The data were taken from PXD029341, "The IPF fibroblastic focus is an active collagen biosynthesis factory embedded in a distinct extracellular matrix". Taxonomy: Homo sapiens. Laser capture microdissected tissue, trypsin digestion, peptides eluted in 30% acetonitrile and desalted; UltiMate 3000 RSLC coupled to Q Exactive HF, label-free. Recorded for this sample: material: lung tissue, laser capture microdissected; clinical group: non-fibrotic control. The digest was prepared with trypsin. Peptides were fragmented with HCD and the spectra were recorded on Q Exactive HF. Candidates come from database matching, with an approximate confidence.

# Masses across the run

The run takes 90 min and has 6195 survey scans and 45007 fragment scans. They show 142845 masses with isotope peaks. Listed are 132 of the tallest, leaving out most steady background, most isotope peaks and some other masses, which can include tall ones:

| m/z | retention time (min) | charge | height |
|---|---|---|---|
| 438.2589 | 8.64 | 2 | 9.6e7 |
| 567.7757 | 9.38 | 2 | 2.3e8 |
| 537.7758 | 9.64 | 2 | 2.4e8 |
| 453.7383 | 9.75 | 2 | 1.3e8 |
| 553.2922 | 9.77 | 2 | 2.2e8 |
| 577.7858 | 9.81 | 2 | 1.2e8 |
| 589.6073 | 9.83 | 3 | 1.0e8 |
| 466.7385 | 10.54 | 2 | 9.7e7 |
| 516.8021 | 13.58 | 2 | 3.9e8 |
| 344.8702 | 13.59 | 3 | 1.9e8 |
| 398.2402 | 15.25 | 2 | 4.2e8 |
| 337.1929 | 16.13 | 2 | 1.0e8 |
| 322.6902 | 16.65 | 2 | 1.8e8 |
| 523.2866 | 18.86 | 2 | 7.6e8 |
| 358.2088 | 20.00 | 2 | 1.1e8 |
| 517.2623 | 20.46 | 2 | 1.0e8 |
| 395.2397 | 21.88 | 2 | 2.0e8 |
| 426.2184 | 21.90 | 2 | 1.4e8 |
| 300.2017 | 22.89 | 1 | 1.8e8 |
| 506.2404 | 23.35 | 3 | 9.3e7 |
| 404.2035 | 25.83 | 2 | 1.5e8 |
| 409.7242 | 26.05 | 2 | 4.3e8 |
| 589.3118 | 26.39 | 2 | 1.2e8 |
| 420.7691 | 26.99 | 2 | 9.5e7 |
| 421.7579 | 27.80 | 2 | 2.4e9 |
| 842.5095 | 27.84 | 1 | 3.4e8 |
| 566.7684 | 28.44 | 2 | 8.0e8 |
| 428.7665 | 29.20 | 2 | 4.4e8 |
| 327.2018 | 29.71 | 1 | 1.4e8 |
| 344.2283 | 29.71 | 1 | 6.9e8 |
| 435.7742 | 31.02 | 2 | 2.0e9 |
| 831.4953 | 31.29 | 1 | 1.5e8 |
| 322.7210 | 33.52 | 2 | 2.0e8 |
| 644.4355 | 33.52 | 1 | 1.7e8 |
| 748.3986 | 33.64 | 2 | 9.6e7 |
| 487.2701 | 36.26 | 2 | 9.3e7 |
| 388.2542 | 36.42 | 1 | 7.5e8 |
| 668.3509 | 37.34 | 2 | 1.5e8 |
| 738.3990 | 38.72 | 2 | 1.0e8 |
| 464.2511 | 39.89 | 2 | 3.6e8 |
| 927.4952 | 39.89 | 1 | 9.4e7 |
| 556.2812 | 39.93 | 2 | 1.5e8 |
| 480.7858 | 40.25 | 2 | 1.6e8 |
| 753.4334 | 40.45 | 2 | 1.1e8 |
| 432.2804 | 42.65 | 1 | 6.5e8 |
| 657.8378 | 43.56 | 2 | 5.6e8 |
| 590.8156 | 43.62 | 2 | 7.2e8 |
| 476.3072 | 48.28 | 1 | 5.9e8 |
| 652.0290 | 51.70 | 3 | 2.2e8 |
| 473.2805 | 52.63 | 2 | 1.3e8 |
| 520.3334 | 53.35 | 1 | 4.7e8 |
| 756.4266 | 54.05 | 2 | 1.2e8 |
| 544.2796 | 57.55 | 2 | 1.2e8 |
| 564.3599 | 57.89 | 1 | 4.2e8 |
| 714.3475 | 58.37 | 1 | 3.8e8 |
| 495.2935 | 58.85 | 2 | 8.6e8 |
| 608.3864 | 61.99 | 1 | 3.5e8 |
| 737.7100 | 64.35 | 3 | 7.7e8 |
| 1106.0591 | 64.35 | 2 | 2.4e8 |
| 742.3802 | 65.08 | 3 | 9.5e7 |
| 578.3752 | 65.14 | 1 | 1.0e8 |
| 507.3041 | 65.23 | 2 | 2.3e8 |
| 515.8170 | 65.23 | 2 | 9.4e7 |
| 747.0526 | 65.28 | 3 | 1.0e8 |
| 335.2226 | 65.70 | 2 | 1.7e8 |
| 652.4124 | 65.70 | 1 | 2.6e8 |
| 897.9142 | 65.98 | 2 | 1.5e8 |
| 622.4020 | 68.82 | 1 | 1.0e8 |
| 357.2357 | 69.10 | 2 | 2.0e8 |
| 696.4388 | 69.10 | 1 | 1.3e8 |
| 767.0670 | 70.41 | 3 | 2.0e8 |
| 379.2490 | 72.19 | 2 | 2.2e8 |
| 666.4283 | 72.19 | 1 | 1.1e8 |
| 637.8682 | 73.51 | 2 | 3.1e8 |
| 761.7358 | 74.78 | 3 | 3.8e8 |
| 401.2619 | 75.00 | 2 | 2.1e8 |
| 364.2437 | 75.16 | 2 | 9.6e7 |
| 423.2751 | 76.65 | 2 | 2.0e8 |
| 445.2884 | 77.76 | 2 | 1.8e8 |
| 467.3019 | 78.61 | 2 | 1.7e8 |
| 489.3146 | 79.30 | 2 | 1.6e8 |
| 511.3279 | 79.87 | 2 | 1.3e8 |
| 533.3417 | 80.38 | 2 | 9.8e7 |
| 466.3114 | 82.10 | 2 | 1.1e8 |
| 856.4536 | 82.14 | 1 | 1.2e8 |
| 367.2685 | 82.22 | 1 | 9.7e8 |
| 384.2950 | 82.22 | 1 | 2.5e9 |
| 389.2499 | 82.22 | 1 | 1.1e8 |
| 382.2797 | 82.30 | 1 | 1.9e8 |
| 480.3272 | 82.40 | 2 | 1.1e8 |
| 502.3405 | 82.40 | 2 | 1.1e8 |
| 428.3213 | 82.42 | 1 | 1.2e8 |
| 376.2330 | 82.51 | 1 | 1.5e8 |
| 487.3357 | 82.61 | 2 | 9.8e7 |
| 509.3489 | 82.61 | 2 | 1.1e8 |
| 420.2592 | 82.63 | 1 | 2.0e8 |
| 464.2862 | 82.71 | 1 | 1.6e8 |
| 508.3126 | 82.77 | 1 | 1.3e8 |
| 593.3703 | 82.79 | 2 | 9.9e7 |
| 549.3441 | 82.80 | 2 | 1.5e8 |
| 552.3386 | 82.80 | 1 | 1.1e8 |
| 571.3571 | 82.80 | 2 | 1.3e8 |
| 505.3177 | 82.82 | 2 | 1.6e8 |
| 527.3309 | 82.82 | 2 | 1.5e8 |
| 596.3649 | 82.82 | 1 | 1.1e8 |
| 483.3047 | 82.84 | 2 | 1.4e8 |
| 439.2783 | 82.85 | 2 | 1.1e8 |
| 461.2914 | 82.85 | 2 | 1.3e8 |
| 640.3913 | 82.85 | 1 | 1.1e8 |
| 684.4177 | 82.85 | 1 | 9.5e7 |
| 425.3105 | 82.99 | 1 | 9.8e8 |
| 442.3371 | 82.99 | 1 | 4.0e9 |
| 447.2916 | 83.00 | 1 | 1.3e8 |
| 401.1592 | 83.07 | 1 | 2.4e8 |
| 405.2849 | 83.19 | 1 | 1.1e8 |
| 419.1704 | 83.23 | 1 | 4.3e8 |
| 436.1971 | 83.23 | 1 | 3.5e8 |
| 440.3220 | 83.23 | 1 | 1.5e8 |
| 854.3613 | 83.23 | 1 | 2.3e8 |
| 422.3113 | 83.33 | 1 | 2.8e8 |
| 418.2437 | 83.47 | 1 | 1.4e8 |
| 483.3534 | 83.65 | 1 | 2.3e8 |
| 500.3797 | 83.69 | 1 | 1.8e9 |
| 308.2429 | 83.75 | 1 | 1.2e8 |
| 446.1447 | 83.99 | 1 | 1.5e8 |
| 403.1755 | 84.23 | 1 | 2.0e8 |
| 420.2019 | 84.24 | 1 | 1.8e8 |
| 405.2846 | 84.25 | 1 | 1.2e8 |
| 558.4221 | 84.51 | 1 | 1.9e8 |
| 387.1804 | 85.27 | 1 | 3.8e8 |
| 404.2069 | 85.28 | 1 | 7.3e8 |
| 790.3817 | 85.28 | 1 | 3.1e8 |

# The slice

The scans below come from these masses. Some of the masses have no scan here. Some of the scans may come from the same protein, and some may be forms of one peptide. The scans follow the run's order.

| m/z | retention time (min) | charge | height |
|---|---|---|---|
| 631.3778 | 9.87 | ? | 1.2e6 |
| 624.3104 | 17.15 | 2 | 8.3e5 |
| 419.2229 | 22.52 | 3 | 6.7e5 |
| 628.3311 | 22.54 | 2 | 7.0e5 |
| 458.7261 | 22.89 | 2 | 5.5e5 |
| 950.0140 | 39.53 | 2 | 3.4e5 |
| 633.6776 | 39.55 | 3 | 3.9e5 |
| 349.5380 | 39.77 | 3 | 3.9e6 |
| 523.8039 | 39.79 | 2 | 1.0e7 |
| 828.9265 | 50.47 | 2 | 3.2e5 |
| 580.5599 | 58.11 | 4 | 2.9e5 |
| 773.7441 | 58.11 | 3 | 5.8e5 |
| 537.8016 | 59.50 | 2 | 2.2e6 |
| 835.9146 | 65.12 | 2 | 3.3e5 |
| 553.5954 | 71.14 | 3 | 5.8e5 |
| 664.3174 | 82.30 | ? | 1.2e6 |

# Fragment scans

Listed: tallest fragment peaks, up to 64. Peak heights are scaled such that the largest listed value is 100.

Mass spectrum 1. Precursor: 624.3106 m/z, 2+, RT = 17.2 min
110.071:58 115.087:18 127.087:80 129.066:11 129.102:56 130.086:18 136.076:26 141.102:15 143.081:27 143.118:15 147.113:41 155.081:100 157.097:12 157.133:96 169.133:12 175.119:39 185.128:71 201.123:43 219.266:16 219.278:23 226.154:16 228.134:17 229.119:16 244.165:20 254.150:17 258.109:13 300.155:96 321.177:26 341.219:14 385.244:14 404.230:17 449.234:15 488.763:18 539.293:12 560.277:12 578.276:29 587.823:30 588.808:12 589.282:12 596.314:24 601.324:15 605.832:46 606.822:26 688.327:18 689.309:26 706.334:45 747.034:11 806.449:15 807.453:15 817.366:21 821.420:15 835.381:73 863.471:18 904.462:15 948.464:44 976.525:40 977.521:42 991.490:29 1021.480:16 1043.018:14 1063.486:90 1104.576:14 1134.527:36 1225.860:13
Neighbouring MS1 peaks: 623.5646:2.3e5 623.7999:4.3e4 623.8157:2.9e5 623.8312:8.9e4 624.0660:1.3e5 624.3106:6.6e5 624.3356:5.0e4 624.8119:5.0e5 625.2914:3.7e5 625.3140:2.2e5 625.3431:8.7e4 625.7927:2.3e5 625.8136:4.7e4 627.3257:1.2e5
Peaks accounted for: y1 +K = 147.113, y3 +SS = 321.177, y4 +Q = 449.234, y5 +E = 578.276, y6 +Q = 706.334, y7 +E = 835.381, y8 +L = 948.464, y9 +D = 1063.486, y10 +A = 1134.527, b2 +LA = 185.128, b3 +D = 300.155, y1-H2O = 129.102, y1-NH3 = 130.086, y6-H2O = 688.327, y6-NH3 = 689.309, y7-H2O = 817.366, a2 = 157.133
Proposed peptide: LADLEQEQSSK - 0.99
Source protein: Specifically androgen-regulated gene protein (SARG, Q9BW04)

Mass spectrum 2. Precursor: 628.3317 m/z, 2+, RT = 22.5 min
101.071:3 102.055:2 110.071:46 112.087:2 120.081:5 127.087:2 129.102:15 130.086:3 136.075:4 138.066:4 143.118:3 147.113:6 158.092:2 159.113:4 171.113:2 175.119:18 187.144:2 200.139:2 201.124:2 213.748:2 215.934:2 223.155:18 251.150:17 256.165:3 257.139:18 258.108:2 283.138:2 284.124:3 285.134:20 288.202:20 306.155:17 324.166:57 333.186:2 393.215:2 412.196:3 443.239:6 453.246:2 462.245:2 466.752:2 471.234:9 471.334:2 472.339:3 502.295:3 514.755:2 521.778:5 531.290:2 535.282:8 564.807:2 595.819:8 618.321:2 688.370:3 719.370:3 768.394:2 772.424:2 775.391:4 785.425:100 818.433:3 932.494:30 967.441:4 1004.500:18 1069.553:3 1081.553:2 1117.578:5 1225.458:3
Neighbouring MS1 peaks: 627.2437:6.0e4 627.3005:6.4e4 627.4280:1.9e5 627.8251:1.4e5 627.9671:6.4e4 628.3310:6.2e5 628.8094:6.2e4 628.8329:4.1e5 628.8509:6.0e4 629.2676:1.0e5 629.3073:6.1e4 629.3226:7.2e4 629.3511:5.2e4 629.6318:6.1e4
Peaks accounted for: y1 +R = 175.119, y3 +GT = 333.186, y7 = 688.370, y8 +P = 785.425, y8^2 = 393.215, y9 +F = 932.494, y9^2 = 466.752, y10 +H = 1069.553, y10^2 = 535.282, b3 +SVH = 324.166, b4 +F = 471.234, b9^2 = 462.245, b11 +GT = 1081.553, y1-NH3 = 158.092, y8-NH3 = 768.394, b3-H2O = 306.155, a2 = 159.113, a4 = 443.239, int(AV-CO) = 143.118, int(AV) = 171.113, int(HF-CO) = 257.139, int(PGQ) = 283.138, int(HF) = 285.134, int(PGQAV) = 453.246, immonium Q = 101.071, immonium H = 110.071, immonium R-NH3 = 112.087, immonium F = 120.081
Proposed peptide: SVHFPGQAVGTR - 0.99
Source protein: Glutamine--fructose-6-phosphate aminotransferase [isomerizing] 1 (GFPT1, Q06210)

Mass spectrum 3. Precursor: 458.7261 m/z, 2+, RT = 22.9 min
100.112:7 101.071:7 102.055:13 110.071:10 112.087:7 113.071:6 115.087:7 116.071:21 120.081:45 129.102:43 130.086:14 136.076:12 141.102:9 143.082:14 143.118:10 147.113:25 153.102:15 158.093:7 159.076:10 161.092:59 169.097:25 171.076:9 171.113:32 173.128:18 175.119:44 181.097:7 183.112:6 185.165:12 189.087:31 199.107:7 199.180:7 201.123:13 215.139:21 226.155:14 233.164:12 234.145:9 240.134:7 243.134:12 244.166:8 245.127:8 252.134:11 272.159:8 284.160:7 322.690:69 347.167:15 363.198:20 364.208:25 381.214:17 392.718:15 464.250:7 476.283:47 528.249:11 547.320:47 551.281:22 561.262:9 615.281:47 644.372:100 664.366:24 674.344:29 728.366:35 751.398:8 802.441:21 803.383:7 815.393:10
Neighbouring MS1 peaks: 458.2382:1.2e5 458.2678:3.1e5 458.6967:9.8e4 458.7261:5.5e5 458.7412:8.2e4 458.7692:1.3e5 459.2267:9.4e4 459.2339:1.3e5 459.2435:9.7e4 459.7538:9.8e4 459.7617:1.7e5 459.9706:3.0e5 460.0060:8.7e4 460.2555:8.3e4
Peaks accounted for: y1 +K = 147.113, y2 +S = 234.145, y3 +F = 381.214, y4 +M(ox) = 528.249, y5 +S = 615.281, y6 +L = 728.366, y7 +S = 815.393, b2 +TS = 189.087, y1-H2O = 129.102, y1-NH3 = 130.086, y4-CH4SO = 464.250, y5-CH4SO = 551.281, y6-CH4SO = 664.366, y7-CH4SO = 751.398, b2-H2O = 171.076, b3-H2O = 284.160, a2 = 161.092, immonium F = 120.081
Proposed peptide: TSLSM(ox)FSK - 0.99
Source protein: Sorting nexin-2 (SNX2, O60749)
Another precursor seems to contribute: LGTPALTSR (2+, m/z 458.27): b2 = 171.113, y1 = 175.119, b3 = 272.159, y3 = 363.198, y4 = 476.283, y5 = 547.320, y6 = 644.372, y8 = 802.441

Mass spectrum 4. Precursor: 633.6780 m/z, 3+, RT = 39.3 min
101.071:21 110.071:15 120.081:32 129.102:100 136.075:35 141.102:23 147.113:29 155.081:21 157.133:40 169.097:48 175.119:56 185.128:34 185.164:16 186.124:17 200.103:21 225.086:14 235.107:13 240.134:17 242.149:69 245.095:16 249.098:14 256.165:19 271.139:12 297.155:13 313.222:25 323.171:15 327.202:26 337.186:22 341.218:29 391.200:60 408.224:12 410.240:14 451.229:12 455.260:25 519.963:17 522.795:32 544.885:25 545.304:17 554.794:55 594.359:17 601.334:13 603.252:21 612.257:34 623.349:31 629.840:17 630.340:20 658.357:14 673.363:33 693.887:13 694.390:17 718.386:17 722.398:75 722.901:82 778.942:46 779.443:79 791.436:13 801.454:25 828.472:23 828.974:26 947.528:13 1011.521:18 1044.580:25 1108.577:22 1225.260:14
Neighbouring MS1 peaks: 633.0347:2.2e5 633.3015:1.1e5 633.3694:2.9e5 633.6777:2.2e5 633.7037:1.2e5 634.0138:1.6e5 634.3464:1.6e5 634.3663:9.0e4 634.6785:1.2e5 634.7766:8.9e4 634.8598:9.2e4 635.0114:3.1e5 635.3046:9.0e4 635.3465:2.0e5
Peaks accounted for: y1 +K = 147.113, y3 +PM(ox) = 391.200, y5 +PL = 601.334, y6 +G = 658.357, y10 = 1011.521, y11 +P = 1108.577, y11^2 = 554.794, b2 +AL = 185.128, b3 +A = 256.165, b5 +QA = 455.260, b7 +PA = 623.349, b9 +PA = 791.436, y1-H2O = 129.102, y3-CH4SO = 327.202, y6-CH4SO = 594.359, y10-CH4SO = 947.528, y11-CH4SO = 1044.580, y11-CH4SO^2 = 522.795, a2 = 157.133, int(APA) = 240.134, int(AQA) = 271.139, int(QAP) = 297.155, int(PAPG) = 323.171, int(APAP) = 337.186, int(PGPAQ) = 451.229, immonium Q = 101.071
Proposed peptide: ALAQAPAPAPGPAQGPLPM(ox)K - 0.99
Source protein: Specifically androgen-regulated gene protein (SARG, Q9BW04)

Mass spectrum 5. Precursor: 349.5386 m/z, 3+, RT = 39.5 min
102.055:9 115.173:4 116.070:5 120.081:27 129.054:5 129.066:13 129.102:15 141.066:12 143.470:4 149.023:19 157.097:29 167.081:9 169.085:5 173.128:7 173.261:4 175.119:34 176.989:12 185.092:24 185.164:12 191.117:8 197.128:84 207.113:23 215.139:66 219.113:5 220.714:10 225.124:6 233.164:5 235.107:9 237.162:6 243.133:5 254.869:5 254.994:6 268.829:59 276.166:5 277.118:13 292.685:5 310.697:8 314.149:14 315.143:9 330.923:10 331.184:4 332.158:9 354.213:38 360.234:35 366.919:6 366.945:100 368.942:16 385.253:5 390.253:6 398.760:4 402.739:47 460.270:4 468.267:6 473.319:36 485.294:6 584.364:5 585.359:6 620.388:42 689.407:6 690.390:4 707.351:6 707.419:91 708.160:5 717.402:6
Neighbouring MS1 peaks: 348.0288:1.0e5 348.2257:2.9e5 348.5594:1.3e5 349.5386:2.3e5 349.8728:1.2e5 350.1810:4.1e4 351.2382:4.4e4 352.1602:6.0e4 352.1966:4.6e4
Peaks accounted for: y1 +R = 175.119, y3 +GK = 360.234, y4 +L = 473.319, y4^2 = 237.162, y5 +F = 620.388, y5^2 = 310.697, y6 +S = 707.419, y6^2 = 354.213, y7^2 +P = 402.739, y7^3 = 268.829, b2 +EL = 243.133, y6-H2O = 689.407, y6-NH3 = 690.390, b2-H2O = 225.124, a1 = 102.055, a2 = 215.139, int(PS-CO) = 157.097, int(PS-H2O) = 167.081, int(PS) = 185.092, int(SF-CO) = 207.113, int(SF) = 235.107, int(PSF-H2O) = 314.149, int(PSF) = 332.158, immonium F = 120.081
Proposed peptide: ELPSFLGKR - 0.99
Source protein: Protein S100-A4 (S100A4, P26447)

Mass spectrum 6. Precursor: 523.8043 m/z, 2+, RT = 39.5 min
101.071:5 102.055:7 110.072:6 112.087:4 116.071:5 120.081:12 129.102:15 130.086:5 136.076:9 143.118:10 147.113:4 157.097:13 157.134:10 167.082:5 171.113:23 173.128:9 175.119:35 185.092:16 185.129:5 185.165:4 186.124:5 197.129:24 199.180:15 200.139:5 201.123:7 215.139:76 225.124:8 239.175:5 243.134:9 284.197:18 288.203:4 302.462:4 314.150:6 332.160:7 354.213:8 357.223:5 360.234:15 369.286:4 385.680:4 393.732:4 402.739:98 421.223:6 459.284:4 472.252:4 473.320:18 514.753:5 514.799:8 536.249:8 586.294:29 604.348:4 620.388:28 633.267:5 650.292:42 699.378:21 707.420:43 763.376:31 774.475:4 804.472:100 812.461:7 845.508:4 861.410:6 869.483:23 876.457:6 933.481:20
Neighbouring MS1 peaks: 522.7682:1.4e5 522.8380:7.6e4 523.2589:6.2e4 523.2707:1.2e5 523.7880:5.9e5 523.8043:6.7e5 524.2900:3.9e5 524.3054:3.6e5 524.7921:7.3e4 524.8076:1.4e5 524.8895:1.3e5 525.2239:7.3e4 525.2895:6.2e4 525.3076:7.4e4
The same neutral mass as scan 5, at another charge and at about the same time. Recurring here: that scan's b2, y1, y3, y4, y5, y6, y6^2 and y7^2.
Peaks accounted for: y1 +R = 175.119, y3 +GK = 360.234, y4 +L = 473.320, y5 +F = 620.388, y6 +S = 707.420, y6^2 = 354.213, y7 +P = 804.472, y7^2 = 402.739, y8^2 +L = 459.284, b2 +EL = 243.134, y7-H2O^2 = 393.732, b2-H2O = 225.124, a1 = 102.055, a2 = 215.139, prec-H2O^2 = 514.799, int(PS-CO) = 157.097, int(PS-H2O) = 167.082, int(PS) = 185.092, int(GK) = 186.124, int(PSF-H2O) = 314.150, int(PSF) = 332.160, immonium R-NH3 = 112.087, immonium F = 120.081
Proposed peptide: ELPSFLGKR - 0.99
Source protein: Protein S100-A4 (S100A4, P26447)
Another precursor seems to contribute: IGLINDM(ox)VR (2+, m/z 523.79): b2 = 171.113, b3 = 284.197, y3 = 421.223, y4 = 536.249, y5 = 650.292, y6 = 763.376, y7 = 876.457, y8 = 933.481

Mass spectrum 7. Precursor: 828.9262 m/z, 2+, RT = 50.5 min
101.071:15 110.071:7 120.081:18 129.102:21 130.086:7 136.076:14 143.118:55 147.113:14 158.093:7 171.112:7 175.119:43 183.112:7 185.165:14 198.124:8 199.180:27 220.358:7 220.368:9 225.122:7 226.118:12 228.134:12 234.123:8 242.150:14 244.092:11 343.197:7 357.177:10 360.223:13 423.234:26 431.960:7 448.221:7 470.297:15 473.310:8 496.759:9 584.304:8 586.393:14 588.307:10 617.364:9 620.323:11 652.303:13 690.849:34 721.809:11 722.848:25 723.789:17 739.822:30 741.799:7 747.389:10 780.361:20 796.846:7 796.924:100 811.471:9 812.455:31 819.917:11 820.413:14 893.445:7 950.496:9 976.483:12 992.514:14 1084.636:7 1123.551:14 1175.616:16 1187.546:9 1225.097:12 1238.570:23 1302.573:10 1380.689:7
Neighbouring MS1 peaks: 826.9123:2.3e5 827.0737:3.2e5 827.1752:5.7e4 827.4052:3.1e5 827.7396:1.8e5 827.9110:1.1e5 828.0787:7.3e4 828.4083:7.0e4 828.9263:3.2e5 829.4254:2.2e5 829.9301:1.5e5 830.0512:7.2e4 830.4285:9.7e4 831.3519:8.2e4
Peaks accounted for: y1 +R = 175.119, y3 +FT = 423.234, y6 +GGD = 652.303, y7 +Q = 780.361, y8 +I = 893.445, y10 +FM(ox) = 1187.546, y11 +D = 1302.573, y12^2 +K(me) = 722.848, b4 = 470.297, b5 +F = 617.364, y1-NH3 = 158.093, y9-CH4SO = 976.483, y10-CH4SO = 1123.551, y11-CH4SO = 1238.570, y12-CH4SO = 1380.689, y12-CH4SO^2 = 690.849, a2 = 185.165, prec-CH4SO^2 = 796.924, prec-H2O^2 = 819.917, prec-NH3^2 = 820.413, immonium Q = 101.071, immonium F = 120.081
Proposed peptide: VIK(me)DFM(ox)IQGGDFTR - 0.90
Source protein: Peptidyl-prolyl cis-trans isomerase B (PPIB, P23284)

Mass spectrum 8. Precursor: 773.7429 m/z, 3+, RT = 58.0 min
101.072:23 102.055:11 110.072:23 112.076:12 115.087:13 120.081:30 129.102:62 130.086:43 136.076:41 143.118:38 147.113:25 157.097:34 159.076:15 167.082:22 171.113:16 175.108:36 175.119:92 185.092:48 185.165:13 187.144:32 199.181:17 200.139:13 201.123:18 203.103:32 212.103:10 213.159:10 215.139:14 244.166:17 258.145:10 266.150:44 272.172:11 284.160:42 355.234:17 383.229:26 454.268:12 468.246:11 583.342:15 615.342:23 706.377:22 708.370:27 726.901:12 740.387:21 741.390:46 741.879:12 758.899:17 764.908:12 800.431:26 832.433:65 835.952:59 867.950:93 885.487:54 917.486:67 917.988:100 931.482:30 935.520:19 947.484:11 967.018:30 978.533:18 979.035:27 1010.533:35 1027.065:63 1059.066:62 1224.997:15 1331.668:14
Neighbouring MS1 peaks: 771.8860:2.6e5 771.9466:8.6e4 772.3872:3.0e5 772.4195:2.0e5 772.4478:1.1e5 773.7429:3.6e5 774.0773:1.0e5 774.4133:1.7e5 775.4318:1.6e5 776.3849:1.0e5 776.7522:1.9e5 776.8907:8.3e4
Peaks accounted for: y1 +R = 175.119, y11^2 = 615.342, y13^2 +AD = 708.370, y14^2 +T = 758.899, y15^2 +F = 832.433, y16^2 +A = 867.950, y17^2 +V = 917.486, y18^2 +V = 967.018, y19^2 +S = 1010.533, y20^2 +P = 1059.066, y20^3 = 706.377, b2 +TT = 203.103, y11-CH4SO^2 = 583.342, y14-CH4SO^2 = 726.901, y15-CH4SO^2 = 800.431, y16-CH4SO^2 = 835.952, y17-CH4SO^2 = 885.487, y19-CH4SO^2 = 978.533, y20-CH4SO^2 = 1027.065, b2-H2O = 185.092, b5-H2O = 468.246, a2 = 175.108, int(PSV-H2O) = 266.150, int(PSV) = 284.160, int(PSVV) = 383.229, int(PSVVA) = 454.268, immonium E = 102.055, immonium F = 120.081, y17^2 13C = 917.988, y19-CH4SO^2 13C = 979.035
Proposed peptide: TTPSVVAFTADGERLVGM(ox)PAKR - 0.90
Source protein: Stress-70 protein, mitochondrial (HSPA9, P38646)

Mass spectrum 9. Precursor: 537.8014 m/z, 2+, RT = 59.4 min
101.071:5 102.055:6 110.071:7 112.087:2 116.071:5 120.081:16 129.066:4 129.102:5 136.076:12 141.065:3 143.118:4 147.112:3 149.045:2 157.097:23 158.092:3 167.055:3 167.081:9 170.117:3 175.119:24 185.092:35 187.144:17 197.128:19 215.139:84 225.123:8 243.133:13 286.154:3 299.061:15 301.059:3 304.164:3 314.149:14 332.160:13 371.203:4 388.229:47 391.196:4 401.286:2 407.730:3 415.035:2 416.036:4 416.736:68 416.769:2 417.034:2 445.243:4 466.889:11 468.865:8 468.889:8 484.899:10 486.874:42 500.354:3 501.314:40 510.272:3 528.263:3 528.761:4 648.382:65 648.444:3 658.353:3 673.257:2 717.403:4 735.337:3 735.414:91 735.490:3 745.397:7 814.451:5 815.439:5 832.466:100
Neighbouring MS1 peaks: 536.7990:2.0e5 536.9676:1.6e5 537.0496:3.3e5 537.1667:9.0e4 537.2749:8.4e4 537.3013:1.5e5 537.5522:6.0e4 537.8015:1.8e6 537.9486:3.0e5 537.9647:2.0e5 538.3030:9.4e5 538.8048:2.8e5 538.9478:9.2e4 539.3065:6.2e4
Compared with scan 6, the neutral mass is about 27.99 Da heavier. Recurring here: scan 6's b2 and y1. Moved by the same mass: scan 6's y3 to 388.229, y4 to 501.314, y5 to 648.382, y6 to 735.414, y7 to 832.466.
Peaks accounted for: y1 +R = 175.119, y3 +GK(fo) = 388.229, y4 +L = 501.314, y5 +F = 648.382, y6 +S = 735.414, y7 +P = 832.466, y7^2 = 416.736, b2 +EL = 243.133, y1-NH3 = 158.092, y3-NH3 = 371.203, y6-H2O = 717.403, y7-H2O = 814.451, y7-NH3 = 815.439, y7-H2O^2 = 407.730, b2-H2O = 225.123, a1 = 102.055, a2 = 215.139, int(PS-CO) = 157.097, int(PS-H2O) = 167.081, int(PS) = 185.092, int(PSF-H2O) = 314.149, int(PSF) = 332.160, int(LPSF) = 445.243, int(PSFLGK(fo)) = 658.353, immonium R-NH3 = 112.087, immonium F = 120.081
Proposed peptide: ELPSFLGK(fo)R - 0.90
Source protein: Protein S100-A4 (S100A4, P26447)

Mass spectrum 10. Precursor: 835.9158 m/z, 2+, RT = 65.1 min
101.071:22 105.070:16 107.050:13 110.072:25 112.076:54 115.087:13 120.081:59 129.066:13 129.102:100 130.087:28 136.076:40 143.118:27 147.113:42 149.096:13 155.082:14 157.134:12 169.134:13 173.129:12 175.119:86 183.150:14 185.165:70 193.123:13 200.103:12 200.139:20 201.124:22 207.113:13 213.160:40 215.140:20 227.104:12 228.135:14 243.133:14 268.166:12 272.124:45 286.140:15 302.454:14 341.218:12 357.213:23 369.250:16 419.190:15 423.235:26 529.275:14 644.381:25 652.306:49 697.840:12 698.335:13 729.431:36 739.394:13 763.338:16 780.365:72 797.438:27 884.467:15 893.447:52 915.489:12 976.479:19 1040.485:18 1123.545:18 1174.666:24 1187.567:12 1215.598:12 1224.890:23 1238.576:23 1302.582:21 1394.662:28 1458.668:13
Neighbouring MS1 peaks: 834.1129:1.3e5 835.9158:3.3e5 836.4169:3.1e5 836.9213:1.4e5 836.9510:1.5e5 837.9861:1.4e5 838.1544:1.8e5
Compared with scan 7, this peptide measures about 13.98 Da heavier. Shared peaks include that scan's y1, y3, y6, y7, y8 and y11.
Peaks accounted for: y1 +R = 175.119, y3 +FT = 423.235, y6 +GGD = 652.306, y7 +Q = 780.365, y8 +I = 893.447, y9 +M(ox) = 1040.485, y11 +DF = 1302.582, y12 +K(fo) = 1458.668, b2 +VI = 213.160, b3 +K(fo) = 369.250, b12^2 = 698.335, y7-NH3 = 763.338, y11-CH4SO = 1238.576, a2 = 185.165, int(K(fo)DF) = 419.190, immonium Q = 101.071, immonium F = 120.081
Proposed peptide: VIK(fo)DFM(ox)IQGGDFTR - 0.90
Source protein: Peptidyl-prolyl cis-trans isomerase B (PPIB, P23284)

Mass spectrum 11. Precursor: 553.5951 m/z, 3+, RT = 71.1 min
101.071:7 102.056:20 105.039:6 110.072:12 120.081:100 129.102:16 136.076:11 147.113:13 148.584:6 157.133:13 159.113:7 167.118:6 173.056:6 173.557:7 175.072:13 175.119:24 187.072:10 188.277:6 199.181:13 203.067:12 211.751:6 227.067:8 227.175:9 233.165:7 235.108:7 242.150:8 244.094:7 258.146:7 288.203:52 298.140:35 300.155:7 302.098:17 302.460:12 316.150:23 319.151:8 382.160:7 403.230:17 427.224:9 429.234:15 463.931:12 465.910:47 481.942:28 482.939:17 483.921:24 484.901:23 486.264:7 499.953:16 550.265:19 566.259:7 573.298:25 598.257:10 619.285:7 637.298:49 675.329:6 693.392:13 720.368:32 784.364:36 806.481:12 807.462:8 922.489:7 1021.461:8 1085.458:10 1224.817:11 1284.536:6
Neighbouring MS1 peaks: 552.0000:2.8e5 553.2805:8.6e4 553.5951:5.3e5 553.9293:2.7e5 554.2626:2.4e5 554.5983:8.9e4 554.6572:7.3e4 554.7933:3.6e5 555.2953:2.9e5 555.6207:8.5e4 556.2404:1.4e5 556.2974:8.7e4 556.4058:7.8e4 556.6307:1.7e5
Peaks accounted for: none made
Proposed peptide: unidentified

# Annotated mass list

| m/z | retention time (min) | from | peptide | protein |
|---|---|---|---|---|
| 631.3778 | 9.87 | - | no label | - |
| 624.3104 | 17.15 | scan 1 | LADLEQEQSSK | SARG |
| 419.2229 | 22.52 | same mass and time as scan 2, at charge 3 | SVHFPGQAVGTR | GFPT1 |
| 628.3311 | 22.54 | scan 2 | SVHFPGQAVGTR | GFPT1 |
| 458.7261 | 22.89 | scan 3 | TSLSM(ox)FSK | SNX2 |
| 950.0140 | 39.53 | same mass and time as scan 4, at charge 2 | ALAQAPAPAPGPAQGPLPM(ox)K | SARG |
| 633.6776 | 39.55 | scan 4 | ALAQAPAPAPGPAQGPLPM(ox)K | SARG |
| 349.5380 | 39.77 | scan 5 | ELPSFLGKR | S100A4 |
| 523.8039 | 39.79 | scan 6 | ELPSFLGKR | S100A4 |
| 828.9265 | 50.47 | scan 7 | VIK(me)DFM(ox)IQGGDFTR | PPIB |
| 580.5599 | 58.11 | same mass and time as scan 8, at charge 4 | TTPSVVAFTADGERLVGM(ox)PAKR | HSPA9 |
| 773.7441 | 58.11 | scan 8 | TTPSVVAFTADGERLVGM(ox)PAKR | HSPA9 |
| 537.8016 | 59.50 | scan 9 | ELPSFLGK(fo)R | S100A4 |
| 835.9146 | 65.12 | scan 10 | VIK(fo)DFM(ox)IQGGDFTR | PPIB |
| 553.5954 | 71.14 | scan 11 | no label | - |
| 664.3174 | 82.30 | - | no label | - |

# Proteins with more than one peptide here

- Scans 1 and 4: 2 peptides of Specifically androgen-regulated gene protein (SARG, Q9BW04). These scans cover residues 409-428 and 547-557 of its 601 residues.